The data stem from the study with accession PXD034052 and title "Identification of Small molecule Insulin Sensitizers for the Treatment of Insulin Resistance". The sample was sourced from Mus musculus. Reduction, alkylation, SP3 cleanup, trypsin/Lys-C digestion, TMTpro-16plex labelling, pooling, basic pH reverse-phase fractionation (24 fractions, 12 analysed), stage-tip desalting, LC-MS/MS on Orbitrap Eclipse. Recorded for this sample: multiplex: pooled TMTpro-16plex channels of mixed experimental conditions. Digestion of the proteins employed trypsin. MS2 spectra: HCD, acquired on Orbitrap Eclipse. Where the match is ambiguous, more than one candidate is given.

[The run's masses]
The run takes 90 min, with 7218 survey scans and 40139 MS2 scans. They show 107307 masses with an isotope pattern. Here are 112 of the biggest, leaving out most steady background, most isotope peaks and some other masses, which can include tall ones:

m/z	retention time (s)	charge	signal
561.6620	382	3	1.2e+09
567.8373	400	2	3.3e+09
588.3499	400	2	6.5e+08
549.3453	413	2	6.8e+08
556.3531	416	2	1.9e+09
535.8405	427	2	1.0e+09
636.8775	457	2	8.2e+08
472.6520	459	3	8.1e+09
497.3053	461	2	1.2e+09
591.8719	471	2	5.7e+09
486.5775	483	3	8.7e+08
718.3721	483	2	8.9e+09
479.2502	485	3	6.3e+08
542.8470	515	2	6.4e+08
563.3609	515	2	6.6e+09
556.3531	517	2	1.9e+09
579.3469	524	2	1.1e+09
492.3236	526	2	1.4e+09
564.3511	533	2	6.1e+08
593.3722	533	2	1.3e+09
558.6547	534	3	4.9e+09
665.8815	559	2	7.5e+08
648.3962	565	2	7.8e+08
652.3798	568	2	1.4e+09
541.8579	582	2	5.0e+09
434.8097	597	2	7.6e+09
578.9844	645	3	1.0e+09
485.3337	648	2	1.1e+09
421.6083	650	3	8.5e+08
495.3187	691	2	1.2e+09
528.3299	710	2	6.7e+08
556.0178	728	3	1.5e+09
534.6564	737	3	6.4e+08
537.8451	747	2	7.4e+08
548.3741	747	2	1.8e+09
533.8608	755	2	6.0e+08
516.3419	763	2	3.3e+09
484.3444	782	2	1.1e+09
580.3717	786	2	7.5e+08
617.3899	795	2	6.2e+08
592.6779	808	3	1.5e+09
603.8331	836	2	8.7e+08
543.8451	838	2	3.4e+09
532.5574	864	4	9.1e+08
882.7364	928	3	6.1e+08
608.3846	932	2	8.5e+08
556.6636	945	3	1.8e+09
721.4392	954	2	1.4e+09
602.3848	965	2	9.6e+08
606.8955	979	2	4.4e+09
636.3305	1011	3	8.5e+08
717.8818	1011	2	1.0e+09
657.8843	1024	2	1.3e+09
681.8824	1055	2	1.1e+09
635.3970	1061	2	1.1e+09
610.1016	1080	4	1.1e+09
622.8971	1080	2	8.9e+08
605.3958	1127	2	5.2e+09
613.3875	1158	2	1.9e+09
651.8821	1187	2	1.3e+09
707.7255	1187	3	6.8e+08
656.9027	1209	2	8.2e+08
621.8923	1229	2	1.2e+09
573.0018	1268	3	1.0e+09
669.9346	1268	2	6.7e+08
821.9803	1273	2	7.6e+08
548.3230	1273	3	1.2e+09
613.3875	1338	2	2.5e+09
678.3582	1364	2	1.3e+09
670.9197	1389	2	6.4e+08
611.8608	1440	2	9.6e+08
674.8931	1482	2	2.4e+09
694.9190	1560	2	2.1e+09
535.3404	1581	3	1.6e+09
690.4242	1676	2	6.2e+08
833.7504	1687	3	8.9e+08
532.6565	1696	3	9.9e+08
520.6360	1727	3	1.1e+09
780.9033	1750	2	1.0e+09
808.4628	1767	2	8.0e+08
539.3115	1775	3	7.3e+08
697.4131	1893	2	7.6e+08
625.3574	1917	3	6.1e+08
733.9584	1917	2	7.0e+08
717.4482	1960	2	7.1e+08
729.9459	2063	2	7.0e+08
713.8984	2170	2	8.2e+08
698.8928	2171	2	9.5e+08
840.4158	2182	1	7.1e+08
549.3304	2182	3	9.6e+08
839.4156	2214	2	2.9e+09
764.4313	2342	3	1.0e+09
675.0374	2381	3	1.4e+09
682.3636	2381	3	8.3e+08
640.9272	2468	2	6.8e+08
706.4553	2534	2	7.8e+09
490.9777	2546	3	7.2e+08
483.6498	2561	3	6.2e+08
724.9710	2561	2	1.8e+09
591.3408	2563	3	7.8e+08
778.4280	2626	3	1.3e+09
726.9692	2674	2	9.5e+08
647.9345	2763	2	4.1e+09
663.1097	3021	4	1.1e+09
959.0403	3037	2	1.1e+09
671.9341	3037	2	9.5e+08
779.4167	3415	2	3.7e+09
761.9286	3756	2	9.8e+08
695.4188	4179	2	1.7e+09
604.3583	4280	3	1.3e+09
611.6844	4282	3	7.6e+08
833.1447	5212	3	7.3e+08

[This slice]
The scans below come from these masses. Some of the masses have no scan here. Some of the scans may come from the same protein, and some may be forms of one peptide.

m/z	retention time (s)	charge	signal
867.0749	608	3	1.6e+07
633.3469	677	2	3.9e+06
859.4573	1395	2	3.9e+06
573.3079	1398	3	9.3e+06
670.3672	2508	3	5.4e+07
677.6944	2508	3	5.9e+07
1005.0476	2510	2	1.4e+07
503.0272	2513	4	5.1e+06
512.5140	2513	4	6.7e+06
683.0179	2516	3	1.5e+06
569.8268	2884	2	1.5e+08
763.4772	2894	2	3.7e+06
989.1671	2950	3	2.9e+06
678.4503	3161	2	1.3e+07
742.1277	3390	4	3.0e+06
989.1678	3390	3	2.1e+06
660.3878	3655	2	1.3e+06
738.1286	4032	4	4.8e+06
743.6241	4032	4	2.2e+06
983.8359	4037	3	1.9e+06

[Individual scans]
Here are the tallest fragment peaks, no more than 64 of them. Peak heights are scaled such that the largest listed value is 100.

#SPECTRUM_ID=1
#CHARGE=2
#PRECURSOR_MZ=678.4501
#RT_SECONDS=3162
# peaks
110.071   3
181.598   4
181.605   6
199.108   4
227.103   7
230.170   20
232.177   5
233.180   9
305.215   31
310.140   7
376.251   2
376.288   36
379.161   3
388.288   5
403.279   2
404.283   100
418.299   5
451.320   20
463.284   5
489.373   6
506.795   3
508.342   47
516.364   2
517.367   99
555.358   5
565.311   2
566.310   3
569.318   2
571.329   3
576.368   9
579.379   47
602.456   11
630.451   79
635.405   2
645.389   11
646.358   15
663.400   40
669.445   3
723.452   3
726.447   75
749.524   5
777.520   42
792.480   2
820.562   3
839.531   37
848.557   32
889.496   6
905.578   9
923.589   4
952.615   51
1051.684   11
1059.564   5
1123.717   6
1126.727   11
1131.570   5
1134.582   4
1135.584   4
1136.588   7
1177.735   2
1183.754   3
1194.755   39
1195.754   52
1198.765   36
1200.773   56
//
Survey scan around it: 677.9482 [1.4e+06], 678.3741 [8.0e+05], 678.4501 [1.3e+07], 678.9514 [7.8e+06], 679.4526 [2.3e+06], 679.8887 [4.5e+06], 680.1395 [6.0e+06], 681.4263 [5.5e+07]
Fragment annotation:
* 404.283 = b1
* 517.367 = b2
* 630.451 = b3
* 726.447 = y4
* 952.615 = y6
* 579.379 = y3
* 508.342 = y2
* 777.520 = b4
* 839.531 = y5
* 376.288 = a1
* 848.557 = b5
* 305.215 = tag ion
* 451.320 = y1
* 602.456 = a3
* 905.578 = b6
* 489.373 = a2
* 749.524 = a4
* 669.445 = precursor-H2O++
* 820.562 = a5
Putative IDs:
1. (+304.21)-VLIFAGK(+304.21) - very high, 99%

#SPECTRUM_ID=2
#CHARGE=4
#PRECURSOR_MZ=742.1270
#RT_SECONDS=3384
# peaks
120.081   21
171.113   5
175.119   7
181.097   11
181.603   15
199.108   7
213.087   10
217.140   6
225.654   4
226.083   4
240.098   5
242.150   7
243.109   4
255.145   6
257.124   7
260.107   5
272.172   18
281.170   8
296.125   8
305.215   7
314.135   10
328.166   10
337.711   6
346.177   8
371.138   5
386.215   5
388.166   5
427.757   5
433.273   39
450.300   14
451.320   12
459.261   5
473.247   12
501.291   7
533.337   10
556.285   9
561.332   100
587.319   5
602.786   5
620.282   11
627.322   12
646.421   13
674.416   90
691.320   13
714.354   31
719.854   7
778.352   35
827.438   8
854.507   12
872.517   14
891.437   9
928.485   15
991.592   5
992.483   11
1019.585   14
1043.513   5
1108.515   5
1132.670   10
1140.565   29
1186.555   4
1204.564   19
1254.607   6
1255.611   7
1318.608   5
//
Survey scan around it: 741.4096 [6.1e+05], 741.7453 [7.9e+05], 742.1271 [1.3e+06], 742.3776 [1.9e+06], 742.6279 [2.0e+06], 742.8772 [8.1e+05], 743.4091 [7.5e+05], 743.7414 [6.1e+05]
Fragment annotation:
* 561.332 = b2
* 674.416 = b3
* 433.273 = b1
* 778.352 = y7
* 714.354 = y7-CH4SO
* 1140.565 = y11-CH4SO
* 120.081 = Imm-F
* 1204.564 = y11
* 272.172 = y2
* 928.485 = y9-CH4SO
* 872.517 = b5
* 1019.585 = b6
* 646.421 = a3
* 691.320 = y6
* 473.247 = y4
* 854.507 = b5-H2O
* 627.322 = y6-CH4SO
* 181.097 = int(PT-H2O)
* 992.483 = y9
* 620.282 = y5
* 314.135 = int(PDT)
* 213.087 = int(PD)
* 1132.670 = b7
* 533.337 = a2
* 328.166 = int(PTF-H2O)
* 891.437 = y8
* 556.285 = y5-CH4SO
* 346.177 = int(PTF)
* 827.438 = y8-CH4SO
* 296.125 = int(PDT-H2O)
* 257.124 = int(QQ)
* 305.215 = tag ion
* 199.108 = int(PT)
* 175.119 = y1
* 242.150 = int(QL)
* 1255.611 = y12-CH4SO M+1
* 1254.607 = y12-CH4SO
* 255.145 = y2-NH3
* 171.113 = int(PT-CO)
* 1043.513 = y10-CH4SO
* 459.261 = int(LPTF)
* 388.166 = int(QQM)
* 587.319 = int(PTFLQ)
* 386.215 = y3
* 260.107 = int(QM)
* 991.592 = a6
* 1318.608 = y12
* 602.786 = y11++
* 243.109 = int(QN)
* 1186.555 = y11-H2O
Putative IDs:
1. (+304.21)-QQLPTFLQQMQNPDTLSAM(+15.99)SNPR - very high, 99%

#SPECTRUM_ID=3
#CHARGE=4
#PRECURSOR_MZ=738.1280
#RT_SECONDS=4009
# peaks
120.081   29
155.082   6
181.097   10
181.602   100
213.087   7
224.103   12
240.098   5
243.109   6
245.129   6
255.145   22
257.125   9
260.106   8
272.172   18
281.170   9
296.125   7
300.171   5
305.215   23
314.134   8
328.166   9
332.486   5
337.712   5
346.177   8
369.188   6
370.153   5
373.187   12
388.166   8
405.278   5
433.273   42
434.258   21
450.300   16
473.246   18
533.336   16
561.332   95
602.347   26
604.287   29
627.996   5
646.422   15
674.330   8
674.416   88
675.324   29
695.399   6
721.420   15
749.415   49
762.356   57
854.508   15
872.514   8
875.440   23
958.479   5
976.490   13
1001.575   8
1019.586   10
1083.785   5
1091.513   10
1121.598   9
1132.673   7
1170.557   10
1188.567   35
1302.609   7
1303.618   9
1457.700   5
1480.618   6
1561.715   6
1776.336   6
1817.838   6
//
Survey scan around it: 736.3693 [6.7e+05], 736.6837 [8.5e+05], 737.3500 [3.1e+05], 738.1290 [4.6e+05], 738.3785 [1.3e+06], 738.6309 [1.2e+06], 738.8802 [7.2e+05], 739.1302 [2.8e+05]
Relative to scan 2, this peptide measures about 16.00 Da lighter. Recurring here: scan 2's b1, b2, b3, b5, b6, b7, y2 and y4. Shifted by that mass: scan 2's y5 to 604.287, y6 to 675.324, y7 to 762.356, y8 to 875.440, y9 to 976.490.
Fragment annotation:
* 561.332 = b2
* 674.416 = b3
* 762.356 = y7
* 433.273 = b1
* 1188.567 = y11
* 604.287 = y5
* 120.081 = Imm-F
* 675.324 = y6
* 305.215 = tag ion
* 875.440 = y8
* 255.145 = y2-NH3
* 272.172 = y2
* 473.246 = y4
* 533.336 = a2
* 854.508 = b5-H2O
* 646.422 = a3
* 976.490 = y9
* 1019.586 = b6
* 1170.557 = y11-H2O
* 1091.513 = y10
* 328.166 = int(PTF-H2O)
* 257.125 = int(QQ)
* 1303.618 = y12 M+1
* 314.134 = int(PDT)
* 388.166 = int(QQM)
* 1001.575 = b6-H2O
* 346.177 = int(PTF)
* 872.514 = b5
* 260.106 = int(QM)
* 296.125 = int(PDT-H2O)
* 1302.609 = y12
* 213.087 = int(PD)
* 1132.673 = b7
* 1561.715 = y14
* 369.188 = y3-NH3
* 243.109 = int(QN)
* 1817.838 = y16
* 958.479 = y9-H2O
* 405.278 = a1
Putative IDs:
1. (+304.21)-QQLPTFLQQMQNPDTLSAMSNPR - very high, 99%

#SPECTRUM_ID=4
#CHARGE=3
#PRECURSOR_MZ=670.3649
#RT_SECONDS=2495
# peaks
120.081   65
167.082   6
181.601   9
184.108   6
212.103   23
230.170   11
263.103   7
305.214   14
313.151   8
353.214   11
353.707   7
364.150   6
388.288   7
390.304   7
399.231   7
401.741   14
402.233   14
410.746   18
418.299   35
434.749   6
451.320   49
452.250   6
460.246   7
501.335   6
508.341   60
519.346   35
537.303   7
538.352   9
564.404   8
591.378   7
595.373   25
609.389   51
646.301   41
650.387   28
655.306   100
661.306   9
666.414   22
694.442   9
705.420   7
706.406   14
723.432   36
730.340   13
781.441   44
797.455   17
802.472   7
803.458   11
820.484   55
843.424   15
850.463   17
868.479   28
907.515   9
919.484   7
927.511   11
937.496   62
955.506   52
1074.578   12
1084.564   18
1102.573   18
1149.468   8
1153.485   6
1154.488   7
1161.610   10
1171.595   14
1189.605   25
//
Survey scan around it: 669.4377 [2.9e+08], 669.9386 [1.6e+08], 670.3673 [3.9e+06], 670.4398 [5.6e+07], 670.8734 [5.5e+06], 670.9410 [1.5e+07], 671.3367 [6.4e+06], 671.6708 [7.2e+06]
Fragment annotation:
* 120.081 = Imm-F
* 937.496 = b6-H2O
* 508.341 = y2
* 820.484 = y5
* 955.506 = b6
* 609.389 = y3
* 451.320 = y1
* 781.441 = b4
* 723.432 = y4
* 519.346 = b2
* 418.299 = b1
* 868.479 = b5
* 1189.605 = b8
* 212.103 = int(PN)
* 666.414 = b3
* 410.746 = y5++
* 1084.564 = b7-H2O
* 1102.573 = b7
* 850.463 = b5-H2O
* 706.406 = y4-NH3
* 305.214 = tag ion
* 1171.595 = b8-H2O
* 402.233 = y5-NH3++
* 401.741 = y5-H2O++
* 1074.578 = a7
* 353.214 = y4-H2O++
* 927.511 = a6
* 803.458 = y5-NH3
* 1161.610 = a8
* 907.515 = y6
* 313.151 = int(PNT)
* 591.378 = y3-H2O
* 263.103 = int(FD)
* 390.304 = a1
* 353.707 = y4-NH3++
* 802.472 = y5-H2O
* 705.420 = y4-H2O
* 364.150 = int(TFD)
* 184.108 = int(PN-CO)
* 501.335 = b2-H2O
Putative IDs:
1. (+304.21)-LTFDSSFSPNTGK(+304.21) - very high, 99%

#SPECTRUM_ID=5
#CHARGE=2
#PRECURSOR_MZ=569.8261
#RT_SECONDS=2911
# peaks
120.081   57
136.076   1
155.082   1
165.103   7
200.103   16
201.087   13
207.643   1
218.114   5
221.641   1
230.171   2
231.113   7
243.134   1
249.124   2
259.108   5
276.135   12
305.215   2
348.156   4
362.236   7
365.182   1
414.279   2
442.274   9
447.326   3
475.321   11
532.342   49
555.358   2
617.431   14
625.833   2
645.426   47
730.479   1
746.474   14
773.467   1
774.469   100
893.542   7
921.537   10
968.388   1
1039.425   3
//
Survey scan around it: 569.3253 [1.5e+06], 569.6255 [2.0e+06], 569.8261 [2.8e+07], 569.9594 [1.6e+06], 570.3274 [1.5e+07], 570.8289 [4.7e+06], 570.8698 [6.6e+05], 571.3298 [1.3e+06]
Fragment annotation:
* 774.469 = b5
* 120.081 = Imm-F
* 532.342 = b3
* 645.426 = b4
* 200.103 = y2-H2O
* 617.431 = a4
* 746.474 = a5
* 201.087 = y2-NH3
* 276.135 = int(FQ)
* 475.321 = b2
* 921.537 = b6
* 893.542 = a6
* 362.236 = b1
* 218.114 = y2
* 348.156 = y3-NH3
* 447.326 = a2
* 305.215 = tag ion
* 365.182 = y3
* 243.134 = int(LE)
Putative IDs:
1. (+304.21)-GLGLEFQA - very high, 99%

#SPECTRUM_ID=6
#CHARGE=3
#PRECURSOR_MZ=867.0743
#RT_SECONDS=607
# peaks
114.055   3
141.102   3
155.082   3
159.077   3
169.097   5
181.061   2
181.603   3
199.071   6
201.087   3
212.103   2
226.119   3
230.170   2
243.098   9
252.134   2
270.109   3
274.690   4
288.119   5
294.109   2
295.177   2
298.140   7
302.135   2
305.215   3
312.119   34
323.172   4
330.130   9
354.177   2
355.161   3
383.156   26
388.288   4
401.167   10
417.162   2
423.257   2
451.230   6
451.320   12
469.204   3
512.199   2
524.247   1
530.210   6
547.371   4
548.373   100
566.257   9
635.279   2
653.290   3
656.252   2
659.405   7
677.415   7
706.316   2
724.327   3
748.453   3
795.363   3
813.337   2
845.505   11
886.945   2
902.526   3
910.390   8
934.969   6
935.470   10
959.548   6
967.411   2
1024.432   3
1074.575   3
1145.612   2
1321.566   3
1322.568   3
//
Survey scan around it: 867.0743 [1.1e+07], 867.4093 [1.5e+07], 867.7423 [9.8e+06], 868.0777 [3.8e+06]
Fragment annotation:
* 548.373 = y2
* 312.119 = b3-H2O
* 383.156 = b4-H2O
* 451.320 = y1
* 845.505 = y5
* 401.167 = b4
* 935.470 = y17++ M+1
* 330.130 = b3
* 243.098 = b2
* 566.257 = int(PPGAQD)
* 298.140 = int(PAE)
* 659.405 = y3-H2O
* 677.415 = y3
* 530.210 = b5
* 959.548 = y7
* 934.969 = y17++
* 451.230 = int(PPGAQ)
* 169.097 = int(PA)
* 288.119 = int(ESA)
* 323.172 = int(PPGA)
* 274.690 = y2++
* 748.453 = y4
* 114.055 = b1
* 469.204 = int(PGAQD)
* 155.082 = int(GP)
* 201.087 = int(AE)
* 902.526 = y6
* 1074.575 = y8
* 226.119 = int(PGA)
* 141.102 = int(PA-CO)
* 159.077 = int(SA)
* 305.215 = tag ion
* 355.161 = int(GPAE)
* 270.109 = int(ESA-H2O)
* 1145.612 = y9
* 354.177 = int(PGAQ)
* 423.257 = y5++
* 252.134 = int(GPP)
* 656.252 = b7-H2O
* 417.162 = int(ESAE)
* 302.135 = a3
* 512.199 = b5-H2O
* 212.103 = int(GGP)
Putative IDs:
1. (+42.01)-AESAESGGPPGAQDSAADGGPAEPK(+304.21) - very high, 99%

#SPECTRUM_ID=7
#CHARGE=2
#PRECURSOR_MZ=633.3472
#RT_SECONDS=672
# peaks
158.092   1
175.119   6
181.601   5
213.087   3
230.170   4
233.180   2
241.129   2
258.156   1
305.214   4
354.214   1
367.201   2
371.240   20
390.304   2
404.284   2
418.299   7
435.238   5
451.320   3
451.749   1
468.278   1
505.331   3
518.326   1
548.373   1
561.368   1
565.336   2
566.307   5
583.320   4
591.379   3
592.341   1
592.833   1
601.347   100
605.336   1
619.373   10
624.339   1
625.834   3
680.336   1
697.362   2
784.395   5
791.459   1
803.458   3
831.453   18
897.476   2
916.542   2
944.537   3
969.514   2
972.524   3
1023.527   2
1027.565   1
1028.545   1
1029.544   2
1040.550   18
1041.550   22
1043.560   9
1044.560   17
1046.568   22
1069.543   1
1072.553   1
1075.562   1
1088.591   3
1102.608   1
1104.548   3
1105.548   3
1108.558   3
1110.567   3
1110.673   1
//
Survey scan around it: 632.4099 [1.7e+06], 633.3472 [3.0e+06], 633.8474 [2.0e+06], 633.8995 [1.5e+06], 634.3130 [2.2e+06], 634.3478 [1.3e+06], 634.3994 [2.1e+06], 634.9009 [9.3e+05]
Fragment annotation:
* 601.347 = precursor-CH4SO++
* 371.240 = y3-CH4SO
* 831.453 = b5
* 619.373 = b3
* 418.299 = b1
* 175.119 = y1
* 784.395 = y7-CH4SO
* 435.238 = y3
* 305.214 = tag ion
* 583.320 = y5-CH4SO
* 505.331 = b2
* 803.458 = a5
* 591.379 = a3
* 944.537 = b6
* 390.304 = a1
* 916.542 = a6
* 697.362 = y6-CH4SO
* 624.339 = precursor-H2O++
* 258.156 = y2-CH4SO
* 158.092 = y1-NH3
Putative IDs:
1. (+304.21)-LSNPDLM(+15.99)R - very high, 99%

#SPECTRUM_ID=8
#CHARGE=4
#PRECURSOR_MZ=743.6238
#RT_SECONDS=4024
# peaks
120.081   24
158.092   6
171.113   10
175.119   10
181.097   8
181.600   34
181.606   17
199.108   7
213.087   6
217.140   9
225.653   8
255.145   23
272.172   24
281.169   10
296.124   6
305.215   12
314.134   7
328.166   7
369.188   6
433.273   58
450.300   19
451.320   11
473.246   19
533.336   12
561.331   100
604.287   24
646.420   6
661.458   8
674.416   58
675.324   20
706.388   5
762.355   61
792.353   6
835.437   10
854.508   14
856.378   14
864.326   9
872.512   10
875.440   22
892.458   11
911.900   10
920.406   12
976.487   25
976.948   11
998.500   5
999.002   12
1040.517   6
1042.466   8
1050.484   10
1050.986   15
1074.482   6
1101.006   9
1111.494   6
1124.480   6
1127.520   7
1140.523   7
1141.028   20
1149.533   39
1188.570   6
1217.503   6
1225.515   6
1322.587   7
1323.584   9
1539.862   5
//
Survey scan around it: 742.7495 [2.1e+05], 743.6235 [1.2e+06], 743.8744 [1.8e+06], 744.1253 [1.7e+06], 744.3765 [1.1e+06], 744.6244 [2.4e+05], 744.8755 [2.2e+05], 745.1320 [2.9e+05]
Against scan 3, this peptide measures about 21.98 Da heavier. The peaks in common include scan 3's b5, y2, y4, y5, y6, y7, y8 and y9.
Fragment annotation:
* 561.331 = b2
* 762.355 = y7
* 433.273 = b1
* 674.416 = b3
* 1149.533 = y20++
* 976.487 = y9
* 120.081 = Imm-F
* 272.172 = y2
* 604.287 = y5
* 255.145 = y2-NH3
* 875.440 = y8
* 675.324 = y6
* 1141.028 = y20-NH3++
* 473.246 = y4
* 1050.986 = y18++ M+1
* 854.508 = b5-H2O
* 856.378 = y15++
* 920.406 = y16++
* 305.215 = tag ion
* 533.336 = a2
* 976.948 = y17++
* 171.113 = int(PT-CO)
* 872.512 = b5
* 1050.484 = y18++
* 911.900 = y16-NH3++
* 175.119 = y1
* 1101.006 = y19++
* 181.097 = int(PT-H2O)
* 199.108 = int(PT)
* 1140.523 = y20-H2O++
* 646.420 = a3
* 369.188 = y3-NH3
* 158.092 = y1-NH3
* 792.353 = y14++
Putative IDs:
1. (+304.21)-QQLPTFLQQMQNPDTLSAMSNPR with a sodium ion in place of a proton (+21.982 Da); the site is not settled - high, 90%

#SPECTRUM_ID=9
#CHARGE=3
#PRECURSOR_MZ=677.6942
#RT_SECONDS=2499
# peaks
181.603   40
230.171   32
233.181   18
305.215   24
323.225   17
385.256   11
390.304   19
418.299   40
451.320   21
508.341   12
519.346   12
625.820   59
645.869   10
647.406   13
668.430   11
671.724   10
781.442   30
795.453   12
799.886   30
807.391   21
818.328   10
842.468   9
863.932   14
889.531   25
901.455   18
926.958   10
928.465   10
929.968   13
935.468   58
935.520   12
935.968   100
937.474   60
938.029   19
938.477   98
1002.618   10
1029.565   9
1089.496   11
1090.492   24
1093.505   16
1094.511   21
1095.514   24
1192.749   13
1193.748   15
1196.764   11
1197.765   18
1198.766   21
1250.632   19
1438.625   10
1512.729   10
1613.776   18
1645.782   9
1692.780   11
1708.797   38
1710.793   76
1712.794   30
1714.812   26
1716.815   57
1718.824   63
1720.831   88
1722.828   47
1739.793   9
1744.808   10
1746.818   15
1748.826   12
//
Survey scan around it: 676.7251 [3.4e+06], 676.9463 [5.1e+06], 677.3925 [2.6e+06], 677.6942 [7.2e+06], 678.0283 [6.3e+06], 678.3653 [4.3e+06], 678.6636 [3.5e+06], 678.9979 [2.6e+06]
Fragment annotation: none
Putative IDs: no peptide assigned

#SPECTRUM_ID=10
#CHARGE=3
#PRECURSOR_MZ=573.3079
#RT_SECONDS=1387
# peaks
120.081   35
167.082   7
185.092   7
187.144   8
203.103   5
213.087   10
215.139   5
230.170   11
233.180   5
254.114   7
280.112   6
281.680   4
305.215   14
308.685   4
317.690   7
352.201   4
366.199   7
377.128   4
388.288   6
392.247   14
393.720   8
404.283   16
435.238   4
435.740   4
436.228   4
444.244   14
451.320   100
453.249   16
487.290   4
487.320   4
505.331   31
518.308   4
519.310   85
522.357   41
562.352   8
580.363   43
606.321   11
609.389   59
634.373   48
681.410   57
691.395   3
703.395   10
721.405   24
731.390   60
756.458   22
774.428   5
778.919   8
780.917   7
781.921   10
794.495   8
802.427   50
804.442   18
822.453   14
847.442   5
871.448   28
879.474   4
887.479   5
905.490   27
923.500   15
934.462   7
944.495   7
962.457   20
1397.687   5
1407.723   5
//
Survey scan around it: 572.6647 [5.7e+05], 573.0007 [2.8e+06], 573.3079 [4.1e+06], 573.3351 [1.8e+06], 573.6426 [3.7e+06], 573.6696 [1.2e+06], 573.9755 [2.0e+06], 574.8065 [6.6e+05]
Fragment annotation:
* 451.320 = y1
* 519.310 = b2
* 731.390 = b4
* 609.389 = y3
* 802.427 = b5
* 522.357 = y2
* 120.081 = Imm-F
* 505.331 = y2-NH3
* 756.458 = y4
* 962.457 = b6
* 404.283 = b1
* 305.215 = tag ion
* 703.395 = a4
* 213.087 = int(DP)
* 185.092 = int(DP-CO)
* 934.462 = a6
* 774.428 = a5
Putative IDs:
1. (+304.21)-VDPDAC(+57.02)FSAK(+304.21) - very high, 99%

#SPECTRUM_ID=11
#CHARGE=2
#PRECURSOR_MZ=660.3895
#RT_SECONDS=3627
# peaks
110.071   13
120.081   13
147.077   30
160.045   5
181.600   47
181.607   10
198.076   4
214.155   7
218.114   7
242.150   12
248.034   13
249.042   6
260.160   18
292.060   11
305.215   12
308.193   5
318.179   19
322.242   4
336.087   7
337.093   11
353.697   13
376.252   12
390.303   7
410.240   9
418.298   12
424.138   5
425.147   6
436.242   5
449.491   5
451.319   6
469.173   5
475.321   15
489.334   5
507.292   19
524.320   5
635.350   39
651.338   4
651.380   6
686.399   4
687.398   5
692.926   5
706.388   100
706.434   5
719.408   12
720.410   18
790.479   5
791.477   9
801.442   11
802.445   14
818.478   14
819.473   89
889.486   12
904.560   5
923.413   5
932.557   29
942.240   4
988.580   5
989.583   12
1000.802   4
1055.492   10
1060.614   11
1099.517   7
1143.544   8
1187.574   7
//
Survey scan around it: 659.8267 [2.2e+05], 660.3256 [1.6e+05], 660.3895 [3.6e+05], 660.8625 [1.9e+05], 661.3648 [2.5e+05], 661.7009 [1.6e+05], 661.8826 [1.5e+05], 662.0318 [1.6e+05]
Fragment annotation:
* 706.388 = b4
* 819.473 = b5
* 635.350 = b3
* 147.077 = y1
* 932.557 = b6
* 507.292 = b2
* 260.160 = y2
* 802.445 = b5-NH3
* 376.252 = b1
* 242.150 = y2-H2O
* 305.215 = tag ion
* 1060.614 = b7
* 791.477 = a5
* 651.380 = precursor-H2O++
* 904.560 = a6
Putative IDs:
1. (+304.21)-AMQALLQIQ - very high, 99%

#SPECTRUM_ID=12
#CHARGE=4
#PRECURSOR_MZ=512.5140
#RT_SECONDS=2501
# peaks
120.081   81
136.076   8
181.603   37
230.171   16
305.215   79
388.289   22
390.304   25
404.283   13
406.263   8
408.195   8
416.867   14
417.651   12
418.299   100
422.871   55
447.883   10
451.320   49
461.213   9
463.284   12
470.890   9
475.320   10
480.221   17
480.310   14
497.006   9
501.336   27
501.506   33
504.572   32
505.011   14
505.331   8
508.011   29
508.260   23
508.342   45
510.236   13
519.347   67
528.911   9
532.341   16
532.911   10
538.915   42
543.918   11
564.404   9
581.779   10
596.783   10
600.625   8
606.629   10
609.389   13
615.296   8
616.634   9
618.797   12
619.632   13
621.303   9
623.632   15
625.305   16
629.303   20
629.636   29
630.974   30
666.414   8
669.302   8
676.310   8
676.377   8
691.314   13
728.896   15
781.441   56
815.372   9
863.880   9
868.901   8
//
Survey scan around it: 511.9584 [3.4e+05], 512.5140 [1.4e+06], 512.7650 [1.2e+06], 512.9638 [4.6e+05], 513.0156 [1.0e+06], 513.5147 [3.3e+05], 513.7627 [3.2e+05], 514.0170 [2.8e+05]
Compared with scan 4, the neutral mass is about 37.95 Da heavier. Shared peaks include scan 4's b1, b2, b3, y1, y2 and y3.
Fragment annotation:
* 418.299 = b1
* 120.081 = Imm-F
* 305.215 = tag ion
* 519.347 = b2
* 451.320 = y1
* 508.342 = y2
* 508.011 = precursor-H2O++++
* 501.336 = b2-H2O
* 390.304 = a1
* 508.260 = precursor-NH3++++
* 691.314 = y10++
* 609.389 = y3
* 815.372 = y12++
* 666.414 = b3
Putative IDs:
1. (+304.21)-LTFDSSFSPNTGK(+304.21) plus a calcium ion in place of two protons (+37.947 Da), site not determined - high, 90%

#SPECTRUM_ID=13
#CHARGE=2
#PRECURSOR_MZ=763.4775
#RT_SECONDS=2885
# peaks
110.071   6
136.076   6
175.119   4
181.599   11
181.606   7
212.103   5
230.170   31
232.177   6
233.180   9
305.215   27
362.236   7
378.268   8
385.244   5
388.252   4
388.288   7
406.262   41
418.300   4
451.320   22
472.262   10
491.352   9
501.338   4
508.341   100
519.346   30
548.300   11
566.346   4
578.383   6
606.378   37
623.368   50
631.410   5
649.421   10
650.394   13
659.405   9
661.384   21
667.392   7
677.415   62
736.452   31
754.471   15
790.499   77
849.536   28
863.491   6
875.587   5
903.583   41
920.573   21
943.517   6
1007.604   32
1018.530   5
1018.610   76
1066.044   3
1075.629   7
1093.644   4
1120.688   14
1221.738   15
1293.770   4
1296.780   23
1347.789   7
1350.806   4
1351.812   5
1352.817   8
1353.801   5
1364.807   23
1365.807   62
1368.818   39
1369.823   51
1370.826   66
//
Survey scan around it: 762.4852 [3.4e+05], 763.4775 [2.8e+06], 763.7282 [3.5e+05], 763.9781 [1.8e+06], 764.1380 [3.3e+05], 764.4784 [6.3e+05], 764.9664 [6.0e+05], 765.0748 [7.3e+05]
Fragment annotation:
* 508.341 = y2
* 790.499 = b5
* 1018.610 = b7
* 677.415 = b4
* 623.368 = y3
* 903.583 = b6
* 406.262 = b1
* 606.378 = b3
* 1007.604 = y7
* 736.452 = y4
* 519.346 = b2
* 849.536 = y5
* 305.215 = tag ion
* 451.320 = y1
* 920.573 = y6
* 754.471 = precursor-H2O++
* 1120.688 = y8
* 649.421 = a4
* 659.405 = b4-H2O
* 491.352 = a2
* 378.268 = a1
* 1075.629 = b8
* 578.383 = a3
* 385.244 = int(LSAL)
* 875.587 = a6
* 501.338 = b2-H2O
Putative IDs:
1. (+304.21)-TLSALLDGK(+304.21) - moderate, 70%
2. (+304.21)-TLSALIDGK(+304.21) - very low, 30%

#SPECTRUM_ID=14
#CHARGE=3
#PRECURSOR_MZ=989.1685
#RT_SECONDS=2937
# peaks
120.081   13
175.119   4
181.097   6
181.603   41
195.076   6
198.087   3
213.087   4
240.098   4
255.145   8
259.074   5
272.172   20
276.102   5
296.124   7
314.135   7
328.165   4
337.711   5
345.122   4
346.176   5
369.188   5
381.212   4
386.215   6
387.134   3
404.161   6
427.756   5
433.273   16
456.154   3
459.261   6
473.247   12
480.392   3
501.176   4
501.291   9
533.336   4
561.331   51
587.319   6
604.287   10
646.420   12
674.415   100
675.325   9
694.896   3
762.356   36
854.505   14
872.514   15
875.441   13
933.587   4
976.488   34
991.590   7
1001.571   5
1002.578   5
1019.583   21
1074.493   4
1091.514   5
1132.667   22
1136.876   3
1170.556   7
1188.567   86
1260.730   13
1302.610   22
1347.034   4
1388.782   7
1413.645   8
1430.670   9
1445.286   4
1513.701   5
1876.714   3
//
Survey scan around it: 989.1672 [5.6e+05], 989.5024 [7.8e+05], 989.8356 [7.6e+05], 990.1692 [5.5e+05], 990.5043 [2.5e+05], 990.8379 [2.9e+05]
The same neutral mass as scan 2, in a different charge state, but 7 min earlier. A modification may sit on another residue here, which would move the fragments between the two sites. Shared peaks include that scan's b3, b5, b6, b7, y1, y2, y3 and y4.
Fragment annotation:
* 674.415 = b3
* 1188.567 = y11
* 561.331 = b2
* 762.356 = y7
* 976.488 = y9
* 1132.667 = b7
* 1302.610 = y12
* 1019.583 = b6
* 272.172 = y2
* 433.273 = b1
* 872.514 = b5
* 854.505 = b5-H2O
* 875.441 = y8
* 1260.730 = b8
* 120.081 = Imm-F
* 473.247 = y4
* 646.420 = a3
* 604.287 = y5
* 675.325 = y6
* 1430.670 = y13
* 1413.645 = y13-NH3
* 255.145 = y2-NH3
* 296.124 = int(PDT-H2O)
* 991.590 = a6
* 1170.556 = y11-H2O
* 1388.782 = b9
* 314.135 = int(PDT)
* 587.319 = int(PTFLQ)
* 404.161 = int(QQM(+15.99))
* 386.215 = y3
* 459.261 = int(LPTF)
* 1513.701 = y14-CH4SO
* 276.102 = int(QM(+15.99))
* 1091.514 = y10
* 1002.578 = b6-H2O M+1
* 1001.571 = b6-H2O
* 346.176 = int(PTF)
* 369.188 = y3-NH3
* 533.336 = a2
* 1074.493 = y10-NH3
* 175.119 = y1
* 213.087 = int(PD)
* 328.165 = int(PTF-H2O)
Putative IDs:
1. (+304.21)-QQLPTFLQQM(+15.99)QNPDTLSAMSNPR - very high, 99%

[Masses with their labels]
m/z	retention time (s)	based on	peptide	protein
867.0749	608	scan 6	(+42.01)-AESAESGGPPGAQDSAADGGPAEPK(+304.21)	Ubqln1
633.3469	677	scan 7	(+304.21)-LSNPDLM(+15.99)R	Ubqln1 (or a close relative)
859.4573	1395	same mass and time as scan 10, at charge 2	(+304.21)-VDPDAC(+57.02)FSAK(+304.21)	Vdac1
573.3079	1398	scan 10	(+304.21)-VDPDAC(+57.02)FSAK(+304.21)	Vdac1
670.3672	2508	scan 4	(+304.21)-LTFDSSFSPNTGK(+304.21)	Vdac1
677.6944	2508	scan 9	unknown	-
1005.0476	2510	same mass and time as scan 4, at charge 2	(+304.21)-LTFDSSFSPNTGK(+304.21)	Vdac1
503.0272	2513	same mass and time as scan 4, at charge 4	(+304.21)-LTFDSSFSPNTGK(+304.21)	Vdac1
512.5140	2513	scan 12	(+304.21)-LTFDSSFSPNTGK(+304.21) and a calcium ion in place of two protons (+37.947 Da), position not fixed by the fragments	Vdac1
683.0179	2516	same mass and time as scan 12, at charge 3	(+304.21)-LTFDSSFSPNTGK(+304.21) with a calcium ion in place of two protons (+37.947 Da) (unlocalised)	Vdac1
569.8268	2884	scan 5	(+304.21)-GLGLEFQA	Vdac1
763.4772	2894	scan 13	(+304.21)-TLSALLDGK(+304.21) (I or L uncertain)	Vdac1 (or a close relative)
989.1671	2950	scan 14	(+304.21)-QQLPTFLQQM(+15.99)QNPDTLSAMSNPR	Ubqln1
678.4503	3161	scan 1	(+304.21)-VLIFAGK(+304.21)	Ubqln1 (or a close relative)
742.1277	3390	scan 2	(+304.21)-QQLPTFLQQMQNPDTLSAM(+15.99)SNPR	Ubqln1
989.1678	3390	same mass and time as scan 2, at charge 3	(+304.21)-QQLPTFLQQMQNPDTLSAM(+15.99)SNPR	Ubqln1
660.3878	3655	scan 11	(+304.21)-AMQALLQIQ	Ubqln1 (or a close relative)
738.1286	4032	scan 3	(+304.21)-QQLPTFLQQMQNPDTLSAMSNPR	Ubqln1
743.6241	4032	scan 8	(+304.21)-QQLPTFLQQMQNPDTLSAMSNPR with a sodium ion in place of a proton (+21.982 Da); the site is not settled	Ubqln1
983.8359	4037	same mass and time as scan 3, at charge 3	(+304.21)-QQLPTFLQQMQNPDTLSAMSNPR	Ubqln1

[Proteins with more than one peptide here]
- Scans 1, 2, 3, 6, 7, 8, 11 and 14: 5 peptides of Ubiquilin-1 (Ubqln1, Q8R317). These scans cover residues 2-26, 68-74, 190-197 and 430-461 of its 582 residues. 3 of the peptides could also come from a close relative.
- Scans 4, 5, 10, 12 and 13: 4 peptides of Non-selective voltage-gated ion channel VDAC1 (Vdac1, Q60932). These scans cover residues 110-122, 240-249, 271-279 and 289-296 of its 296 residues. 1 of the peptides could also come from a close relative.